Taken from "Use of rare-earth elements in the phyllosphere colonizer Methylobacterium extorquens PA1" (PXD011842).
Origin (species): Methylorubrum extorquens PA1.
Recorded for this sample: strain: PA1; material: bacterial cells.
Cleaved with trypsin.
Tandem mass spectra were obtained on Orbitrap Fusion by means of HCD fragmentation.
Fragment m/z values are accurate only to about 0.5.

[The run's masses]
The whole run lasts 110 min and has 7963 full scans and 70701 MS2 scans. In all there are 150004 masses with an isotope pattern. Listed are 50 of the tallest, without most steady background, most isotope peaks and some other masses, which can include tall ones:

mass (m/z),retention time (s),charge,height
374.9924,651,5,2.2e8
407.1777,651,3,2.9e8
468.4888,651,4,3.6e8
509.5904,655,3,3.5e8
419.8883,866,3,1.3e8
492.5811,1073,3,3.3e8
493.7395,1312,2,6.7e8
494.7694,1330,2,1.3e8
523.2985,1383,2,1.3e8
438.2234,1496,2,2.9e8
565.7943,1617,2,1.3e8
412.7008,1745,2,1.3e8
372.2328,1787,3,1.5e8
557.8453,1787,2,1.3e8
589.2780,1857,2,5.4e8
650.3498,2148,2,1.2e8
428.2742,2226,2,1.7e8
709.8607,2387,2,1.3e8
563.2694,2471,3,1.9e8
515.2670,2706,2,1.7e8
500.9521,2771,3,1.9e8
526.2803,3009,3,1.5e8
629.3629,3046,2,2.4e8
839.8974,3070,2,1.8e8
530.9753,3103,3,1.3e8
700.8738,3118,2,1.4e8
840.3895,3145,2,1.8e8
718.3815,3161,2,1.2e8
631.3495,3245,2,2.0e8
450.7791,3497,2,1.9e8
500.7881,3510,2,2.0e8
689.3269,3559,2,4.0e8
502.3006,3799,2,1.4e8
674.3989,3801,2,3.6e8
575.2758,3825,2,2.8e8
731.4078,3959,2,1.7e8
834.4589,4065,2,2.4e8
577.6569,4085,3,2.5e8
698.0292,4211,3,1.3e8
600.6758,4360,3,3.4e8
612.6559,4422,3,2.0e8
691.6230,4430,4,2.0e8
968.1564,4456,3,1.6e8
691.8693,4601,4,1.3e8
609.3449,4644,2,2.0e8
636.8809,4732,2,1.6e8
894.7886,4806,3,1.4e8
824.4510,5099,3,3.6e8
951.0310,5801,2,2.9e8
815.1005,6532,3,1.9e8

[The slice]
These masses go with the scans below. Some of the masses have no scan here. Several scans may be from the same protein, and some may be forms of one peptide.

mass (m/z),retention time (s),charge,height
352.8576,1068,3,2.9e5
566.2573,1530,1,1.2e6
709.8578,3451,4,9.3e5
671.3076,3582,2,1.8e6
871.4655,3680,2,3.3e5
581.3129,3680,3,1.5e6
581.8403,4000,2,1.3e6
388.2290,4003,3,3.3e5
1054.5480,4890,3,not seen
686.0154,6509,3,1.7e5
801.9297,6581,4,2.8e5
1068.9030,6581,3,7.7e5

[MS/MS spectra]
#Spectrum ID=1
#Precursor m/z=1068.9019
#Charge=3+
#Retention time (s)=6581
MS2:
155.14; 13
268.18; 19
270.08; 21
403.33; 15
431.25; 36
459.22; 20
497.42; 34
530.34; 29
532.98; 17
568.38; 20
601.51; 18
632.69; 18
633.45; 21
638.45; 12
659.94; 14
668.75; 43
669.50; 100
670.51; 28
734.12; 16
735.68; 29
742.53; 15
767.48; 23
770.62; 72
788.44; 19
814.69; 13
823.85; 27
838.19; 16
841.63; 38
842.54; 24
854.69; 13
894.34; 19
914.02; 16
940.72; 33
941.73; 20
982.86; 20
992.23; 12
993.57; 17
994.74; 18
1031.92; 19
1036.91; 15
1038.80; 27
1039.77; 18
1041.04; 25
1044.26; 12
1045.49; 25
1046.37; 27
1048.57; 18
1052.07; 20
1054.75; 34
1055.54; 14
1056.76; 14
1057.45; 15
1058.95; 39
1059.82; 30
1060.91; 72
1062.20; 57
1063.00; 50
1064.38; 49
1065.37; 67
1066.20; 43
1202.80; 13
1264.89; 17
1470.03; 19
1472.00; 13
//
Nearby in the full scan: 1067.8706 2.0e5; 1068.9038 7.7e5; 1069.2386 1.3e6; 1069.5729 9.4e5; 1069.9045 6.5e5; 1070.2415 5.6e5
Plausible peptides:
  SPATFTAFGLAAEAESLAPGLYVVATPIGNLR (confidence 90%)
Peak labels: 669.50 is y6 | 770.62 is y7 | 1062.20 is y21-H2O²⁺ | 841.63 is y8 | 497.42 is b10²⁺ | 940.72 is y9 | 735.68 is y14²⁺ | 670.51 is y6 isotope | 842.54 is y8 isotope | 767.48 is b16-H2O²⁺ | 941.73 is y9 isotope | 1470.03 is y14 | 1039.77 is y10 | 993.57 is b10 | 1264.89 is b13 | 1202.80 is y11

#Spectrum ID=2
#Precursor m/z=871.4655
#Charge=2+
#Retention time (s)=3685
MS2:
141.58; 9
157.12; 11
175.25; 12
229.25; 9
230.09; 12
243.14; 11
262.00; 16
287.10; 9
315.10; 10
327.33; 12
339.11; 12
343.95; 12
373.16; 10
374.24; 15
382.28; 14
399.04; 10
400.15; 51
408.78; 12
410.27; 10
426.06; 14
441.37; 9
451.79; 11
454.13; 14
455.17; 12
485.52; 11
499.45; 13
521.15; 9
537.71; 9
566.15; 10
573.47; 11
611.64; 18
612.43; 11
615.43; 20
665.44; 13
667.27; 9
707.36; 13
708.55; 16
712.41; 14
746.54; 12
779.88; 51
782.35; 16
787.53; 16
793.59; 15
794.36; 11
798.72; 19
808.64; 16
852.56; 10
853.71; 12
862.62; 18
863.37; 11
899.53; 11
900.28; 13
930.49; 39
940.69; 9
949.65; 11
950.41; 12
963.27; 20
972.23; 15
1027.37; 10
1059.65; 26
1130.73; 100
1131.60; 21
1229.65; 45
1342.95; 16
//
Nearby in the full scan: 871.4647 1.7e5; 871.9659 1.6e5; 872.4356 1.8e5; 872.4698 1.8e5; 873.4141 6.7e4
Plausible peptides:
  ALSGALVAEHAAFLESR (confidence 99%)
Peak labels: 1130.73 is y10 | 400.15 is b5 | 779.88 is y15²⁺ | 1229.65 is y11 | 930.49 is y8 | 1059.65 is y9 | 1131.60 is y10 isotope | 615.43 is y11²⁺ | 862.62 is prec-H2O²⁺ | 262.00 is y2 | 1342.95 is y12 | 374.24 is y3-NH3 | 793.59 is y7 | 382.28 is b5-H2O | 665.44 is b8-H2O | 175.25 is y1 | 157.12 is a2 or y1-H2O | 949.65 is b10 | 485.52 is a6 | 373.16 is y3-H2O

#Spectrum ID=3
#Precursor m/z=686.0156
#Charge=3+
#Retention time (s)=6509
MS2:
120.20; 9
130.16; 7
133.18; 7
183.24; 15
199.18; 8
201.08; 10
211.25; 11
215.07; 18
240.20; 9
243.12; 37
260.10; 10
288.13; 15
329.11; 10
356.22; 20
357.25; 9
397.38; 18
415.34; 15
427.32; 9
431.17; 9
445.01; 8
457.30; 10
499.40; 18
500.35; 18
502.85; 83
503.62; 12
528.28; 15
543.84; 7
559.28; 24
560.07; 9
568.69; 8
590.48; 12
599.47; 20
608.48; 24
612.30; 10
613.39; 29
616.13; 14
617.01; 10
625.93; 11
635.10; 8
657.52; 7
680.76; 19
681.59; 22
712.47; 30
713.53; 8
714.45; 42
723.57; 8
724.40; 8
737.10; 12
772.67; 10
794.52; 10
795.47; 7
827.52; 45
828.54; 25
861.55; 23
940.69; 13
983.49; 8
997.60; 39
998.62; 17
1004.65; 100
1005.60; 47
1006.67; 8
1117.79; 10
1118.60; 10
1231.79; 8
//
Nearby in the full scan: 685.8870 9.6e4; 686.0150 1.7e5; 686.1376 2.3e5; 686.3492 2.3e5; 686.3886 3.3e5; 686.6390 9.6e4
Plausible peptides:
  TWFASIYNVLFGEAQGPR (confidence 90%)
Peak labels: 714.45 is y7 | 861.55 is y8 | 528.28 is y5 | 288.13 is b2 | 457.30 is y4 | 260.10 is a2 | 329.11 is y3 | 120.20 is imm. F | 723.57 is y13-H2O²⁺ | 983.49 is b8 | 657.52 is y6

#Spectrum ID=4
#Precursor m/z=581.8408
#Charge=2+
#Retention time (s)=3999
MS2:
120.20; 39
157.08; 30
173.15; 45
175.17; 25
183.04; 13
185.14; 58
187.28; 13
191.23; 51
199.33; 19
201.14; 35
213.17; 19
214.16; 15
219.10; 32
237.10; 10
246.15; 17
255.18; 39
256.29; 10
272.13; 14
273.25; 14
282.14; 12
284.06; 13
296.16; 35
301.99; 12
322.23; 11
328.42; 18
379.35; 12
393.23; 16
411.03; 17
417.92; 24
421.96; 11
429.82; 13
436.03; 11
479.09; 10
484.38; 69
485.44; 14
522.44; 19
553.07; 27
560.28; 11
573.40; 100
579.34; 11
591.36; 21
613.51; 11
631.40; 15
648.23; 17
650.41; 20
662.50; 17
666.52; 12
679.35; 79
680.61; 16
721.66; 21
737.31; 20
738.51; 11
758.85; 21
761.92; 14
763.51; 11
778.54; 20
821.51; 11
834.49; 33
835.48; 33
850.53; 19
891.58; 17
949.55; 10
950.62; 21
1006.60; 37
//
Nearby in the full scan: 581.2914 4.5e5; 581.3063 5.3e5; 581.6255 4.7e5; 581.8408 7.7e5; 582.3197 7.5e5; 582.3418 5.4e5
Plausible peptides:
  RLFFDVIPR (confidence 98%)
Peak labels: 679.35 is b5 | 484.38 is y4 | 120.20 is imm. F | 255.18 is y2-NH3 | 1006.60 is y8 | 157.08 is y1-H2O | 175.17 is y1 | 778.54 is b6 | 891.58 is b7 | 272.13 is y2 | 485.44 is y4 isotope

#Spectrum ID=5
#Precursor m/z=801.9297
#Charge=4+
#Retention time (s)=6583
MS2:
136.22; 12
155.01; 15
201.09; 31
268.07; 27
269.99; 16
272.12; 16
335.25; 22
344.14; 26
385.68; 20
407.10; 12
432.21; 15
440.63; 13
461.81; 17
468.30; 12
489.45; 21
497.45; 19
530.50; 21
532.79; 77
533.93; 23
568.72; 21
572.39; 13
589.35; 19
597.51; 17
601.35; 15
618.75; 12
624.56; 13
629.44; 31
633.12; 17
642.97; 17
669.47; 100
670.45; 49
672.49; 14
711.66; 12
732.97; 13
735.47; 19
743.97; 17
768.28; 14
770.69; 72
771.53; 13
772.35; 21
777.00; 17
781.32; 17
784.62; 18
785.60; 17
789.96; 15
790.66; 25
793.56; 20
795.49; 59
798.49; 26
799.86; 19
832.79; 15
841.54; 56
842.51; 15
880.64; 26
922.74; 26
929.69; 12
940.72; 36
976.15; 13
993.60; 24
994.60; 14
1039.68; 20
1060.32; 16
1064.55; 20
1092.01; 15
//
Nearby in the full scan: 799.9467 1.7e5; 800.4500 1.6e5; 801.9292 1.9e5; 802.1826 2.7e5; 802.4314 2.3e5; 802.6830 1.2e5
Same neutral mass as scan 1, at another charge and at about the same time. The peaks in common include that scan's b10, y6, y7, y8, y9 and y10.
Plausible peptides:
  SPATFTAFGLAAEAESLAPGLYVVATPIGNLR (confidence 90%)
Peak labels: 669.47 is y6 | 770.69 is y7 | 795.49 is a8 | 841.54 is y8 | 670.45 is y6 isotope | 940.72 is y9 | 880.64 is b9 | 993.60 is b10 | 1064.55 is b11 | 1039.68 is y10 | 842.51 is y8 isotope | 994.60 is b10 isotope | 572.39 is y5 | 771.53 is y7 isotope | 136.22 is imm. Y

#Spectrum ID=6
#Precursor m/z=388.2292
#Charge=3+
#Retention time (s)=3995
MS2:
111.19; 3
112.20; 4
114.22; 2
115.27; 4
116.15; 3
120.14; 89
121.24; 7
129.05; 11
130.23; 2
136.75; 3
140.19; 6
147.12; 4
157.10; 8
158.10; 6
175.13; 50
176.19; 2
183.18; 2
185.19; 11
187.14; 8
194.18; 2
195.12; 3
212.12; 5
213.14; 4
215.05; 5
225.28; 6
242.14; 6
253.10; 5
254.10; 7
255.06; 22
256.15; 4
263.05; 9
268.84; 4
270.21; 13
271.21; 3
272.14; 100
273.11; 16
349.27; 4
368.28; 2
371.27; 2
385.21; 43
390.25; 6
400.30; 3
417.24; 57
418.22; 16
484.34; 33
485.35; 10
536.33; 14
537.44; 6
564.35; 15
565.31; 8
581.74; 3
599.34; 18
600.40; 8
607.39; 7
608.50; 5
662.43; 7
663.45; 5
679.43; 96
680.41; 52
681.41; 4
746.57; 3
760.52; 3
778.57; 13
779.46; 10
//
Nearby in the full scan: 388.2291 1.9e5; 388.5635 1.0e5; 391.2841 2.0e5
Same neutral mass as scan 4, at another charge and at about the same time. The peaks in common include scan 4's b5, b6, y1, y2 and y4.
Plausible peptides:
  RLFFDVIPR (confidence 99%)
Peak labels: 272.14 is y2 | 679.43 is b5 | 120.14 is imm. F | 417.24 is b3 | 680.41 is b5 isotope | 175.13 is y1 | 385.21 is y3 | 484.34 is y4 | 255.06 is y2-NH3 | 599.34 is y5 | 418.22 is b3 isotope | 564.35 is b4 | 536.33 is a4 | 778.57 is b6 | 270.21 is b2 | 129.05 is a1 | 485.35 is y4 isotope | 600.40 is y5 isotope | 157.10 is y1-H2O | 746.57 is y6 | 368.28 is y3-NH3

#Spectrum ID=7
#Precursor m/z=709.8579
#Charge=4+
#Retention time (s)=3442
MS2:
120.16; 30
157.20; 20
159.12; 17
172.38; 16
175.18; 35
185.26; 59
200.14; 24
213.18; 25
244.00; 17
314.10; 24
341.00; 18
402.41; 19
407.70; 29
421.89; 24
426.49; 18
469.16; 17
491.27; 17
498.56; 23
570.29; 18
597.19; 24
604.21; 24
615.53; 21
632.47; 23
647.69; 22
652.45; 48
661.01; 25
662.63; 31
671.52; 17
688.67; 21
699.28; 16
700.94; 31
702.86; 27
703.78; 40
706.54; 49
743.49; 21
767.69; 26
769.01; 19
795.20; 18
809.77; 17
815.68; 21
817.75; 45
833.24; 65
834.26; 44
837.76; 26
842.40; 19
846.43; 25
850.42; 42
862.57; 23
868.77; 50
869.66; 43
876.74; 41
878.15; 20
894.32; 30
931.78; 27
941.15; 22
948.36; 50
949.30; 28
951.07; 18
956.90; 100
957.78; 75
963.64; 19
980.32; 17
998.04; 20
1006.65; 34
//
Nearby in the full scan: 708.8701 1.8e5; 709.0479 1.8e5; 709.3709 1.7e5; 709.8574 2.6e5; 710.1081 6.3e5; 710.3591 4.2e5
Plausible peptides:
  TAGDAAQAGVVC(+57.02)TTETPSLHYPAIIHR (confidence 99%)
Peak labels: 948.36 is y16²⁺ | 868.77 is y15²⁺ | 706.54 is y6 | 652.45 is b14²⁺ | 850.42 is b18-H2O²⁺ | 175.18 is y1 | 1006.65 is y8 | 767.69 is y13²⁺ or b16²⁺ | 604.21 is y10²⁺ | 615.53 is b7 | 743.49 is b9 | 998.04 is y17²⁺ | 842.40 is b10

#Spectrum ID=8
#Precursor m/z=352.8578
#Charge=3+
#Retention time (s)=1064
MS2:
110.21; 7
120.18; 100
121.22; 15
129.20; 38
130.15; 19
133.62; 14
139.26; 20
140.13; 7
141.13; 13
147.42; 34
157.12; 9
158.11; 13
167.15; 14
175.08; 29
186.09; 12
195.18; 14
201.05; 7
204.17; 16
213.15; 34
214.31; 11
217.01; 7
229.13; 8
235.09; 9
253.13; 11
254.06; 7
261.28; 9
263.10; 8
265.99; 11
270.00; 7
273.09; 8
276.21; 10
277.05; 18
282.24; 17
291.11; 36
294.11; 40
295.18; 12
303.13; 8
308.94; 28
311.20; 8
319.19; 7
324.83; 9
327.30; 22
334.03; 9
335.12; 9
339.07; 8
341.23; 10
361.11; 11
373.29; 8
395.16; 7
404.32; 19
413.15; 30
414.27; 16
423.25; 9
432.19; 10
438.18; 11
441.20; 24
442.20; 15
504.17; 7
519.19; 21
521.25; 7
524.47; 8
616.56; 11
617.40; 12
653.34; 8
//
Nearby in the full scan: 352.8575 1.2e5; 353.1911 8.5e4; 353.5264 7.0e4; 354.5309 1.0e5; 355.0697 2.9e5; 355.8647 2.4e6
Plausible peptides:
  RHFPDLSGK (confidence 99%)
Peak labels: 120.18 is imm. F | 294.11 is b2 | 129.20 is a1 or y1-H2O | 291.11 is y3 | 147.42 is b2²⁺ or y1 | 413.15 is a3 | 308.94 is y6²⁺ | 441.20 is b3 | 327.30 is b5²⁺ | 519.19 is y5 | 404.32 is y4 | 204.17 is y2 | 186.09 is y2-H2O | 273.09 is y3-H2O | 653.34 is b5 | 373.29 is y7-H2O²⁺ | 110.21 is imm. H | 521.25 is b4-NH3

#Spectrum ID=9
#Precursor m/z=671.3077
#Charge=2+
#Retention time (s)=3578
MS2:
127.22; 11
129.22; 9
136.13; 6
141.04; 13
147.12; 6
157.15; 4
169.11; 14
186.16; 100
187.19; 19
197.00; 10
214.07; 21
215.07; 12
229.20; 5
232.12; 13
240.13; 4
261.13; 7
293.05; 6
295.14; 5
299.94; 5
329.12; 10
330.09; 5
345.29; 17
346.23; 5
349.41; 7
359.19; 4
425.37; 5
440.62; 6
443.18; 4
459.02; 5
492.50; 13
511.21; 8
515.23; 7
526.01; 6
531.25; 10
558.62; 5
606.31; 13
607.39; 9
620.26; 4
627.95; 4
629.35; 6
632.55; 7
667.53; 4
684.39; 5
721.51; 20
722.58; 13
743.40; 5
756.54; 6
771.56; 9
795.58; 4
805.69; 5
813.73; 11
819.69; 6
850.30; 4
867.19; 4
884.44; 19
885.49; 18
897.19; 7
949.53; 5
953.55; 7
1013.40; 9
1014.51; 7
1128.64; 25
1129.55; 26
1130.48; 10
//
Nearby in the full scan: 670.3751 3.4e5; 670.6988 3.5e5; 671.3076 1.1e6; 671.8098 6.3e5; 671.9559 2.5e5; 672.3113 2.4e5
Plausible peptides:
  NVDEYDNFLGR (confidence 99%)
Peak labels: 186.16 is a2 | 1128.64 is y9 | 214.07 is b2 | 721.51 is y6 | 884.44 is y7 | 345.29 is y3 | 492.50 is y4 | 606.31 is y5 | 232.12 is y2 | 197.00 is b2-NH3 | 329.12 is b3 | 1013.40 is y8 | 136.13 is imm. Y | 850.30 is b7 | 157.15 is y1-H2O

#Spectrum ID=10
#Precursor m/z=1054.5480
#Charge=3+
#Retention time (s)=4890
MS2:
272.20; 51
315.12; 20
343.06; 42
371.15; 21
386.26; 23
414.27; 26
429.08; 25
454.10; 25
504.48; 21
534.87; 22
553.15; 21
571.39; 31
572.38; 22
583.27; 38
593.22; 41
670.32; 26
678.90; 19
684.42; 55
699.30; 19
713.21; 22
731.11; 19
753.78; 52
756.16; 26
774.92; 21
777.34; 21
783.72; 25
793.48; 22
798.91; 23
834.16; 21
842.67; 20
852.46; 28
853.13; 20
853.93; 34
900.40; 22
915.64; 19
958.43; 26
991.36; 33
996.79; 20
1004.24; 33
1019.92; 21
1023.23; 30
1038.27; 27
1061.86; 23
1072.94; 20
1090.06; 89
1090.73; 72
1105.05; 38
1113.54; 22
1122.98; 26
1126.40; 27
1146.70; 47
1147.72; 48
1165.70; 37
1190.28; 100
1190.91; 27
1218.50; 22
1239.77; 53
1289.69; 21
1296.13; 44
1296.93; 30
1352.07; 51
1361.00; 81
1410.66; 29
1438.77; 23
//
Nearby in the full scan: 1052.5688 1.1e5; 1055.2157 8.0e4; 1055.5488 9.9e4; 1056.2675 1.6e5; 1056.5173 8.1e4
Plausible peptides:
  AAEAVEIVSIGDAAEIRDSVPGAEFAPHLAR (confidence 90%)
Peak labels: 1190.28 is y23²⁺ | 1090.06 is y21²⁺ | 1361.00 is y26²⁺ | 684.42 is b7 | 1239.77 is y24²⁺ | 1352.07 is y13 or y26-H2O²⁺ | 272.20 is b3 | 1146.70 is y22²⁺ | 1296.13 is y25²⁺ | 593.22 is y5 | 1165.70 is y11 | 1004.24 is y19²⁺ | 571.39 is b6 | 1410.66 is y27²⁺ | 852.46 is b9-H2O | 414.27 is a5 | 1061.86 is y20²⁺ | 793.48 is y7-H2O | 534.87 is y10²⁺ | 996.79 is b30³⁺

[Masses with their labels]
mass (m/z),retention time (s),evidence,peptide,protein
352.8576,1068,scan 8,RHFPDLSGK,lysS
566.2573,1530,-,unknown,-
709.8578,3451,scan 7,TAGDAAQAGVVC(+57.02)TTETPSLHYPAIIHR,Universal stress protein (A0AAX3WAQ6)
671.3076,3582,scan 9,NVDEYDNFLGR,lysS
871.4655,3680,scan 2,ALSGALVAEHAAFLESR,lysS
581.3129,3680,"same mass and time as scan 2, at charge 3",ALSGALVAEHAAFLESR,lysS
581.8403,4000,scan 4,RLFFDVIPR,lysS
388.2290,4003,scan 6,RLFFDVIPR,lysS
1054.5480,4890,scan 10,AAEAVEIVSIGDAAEIRDSVPGAEFAPHLAR,Universal stress protein (A0AAX3WAQ6)
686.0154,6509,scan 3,TWFASIYNVLFGEAQGPR,lysS
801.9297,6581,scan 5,SPATFTAFGLAAEAESLAPGLYVVATPIGNLR,rmsL
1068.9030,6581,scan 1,SPATFTAFGLAAEAESLAPGLYVVATPIGNLR,rmsL

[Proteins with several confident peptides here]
- Scans 2, 3, 4, 6, 8 and 9: 5 peptides of Lysine--tRNA ligase (lysS, A0A2N9AQG4, Methylorubrum extorquens). These scans cover residues 349-368, 503-511, 524-541 and 561-577 of its 582 residues.
- Scans 7 and 10: 2 peptides of Universal stress protein (KEC54_19280, A0AAX3WAQ6, Methylorubrum extorquens). These scans cover residues 88-114 and 190-220 of its 286 residues.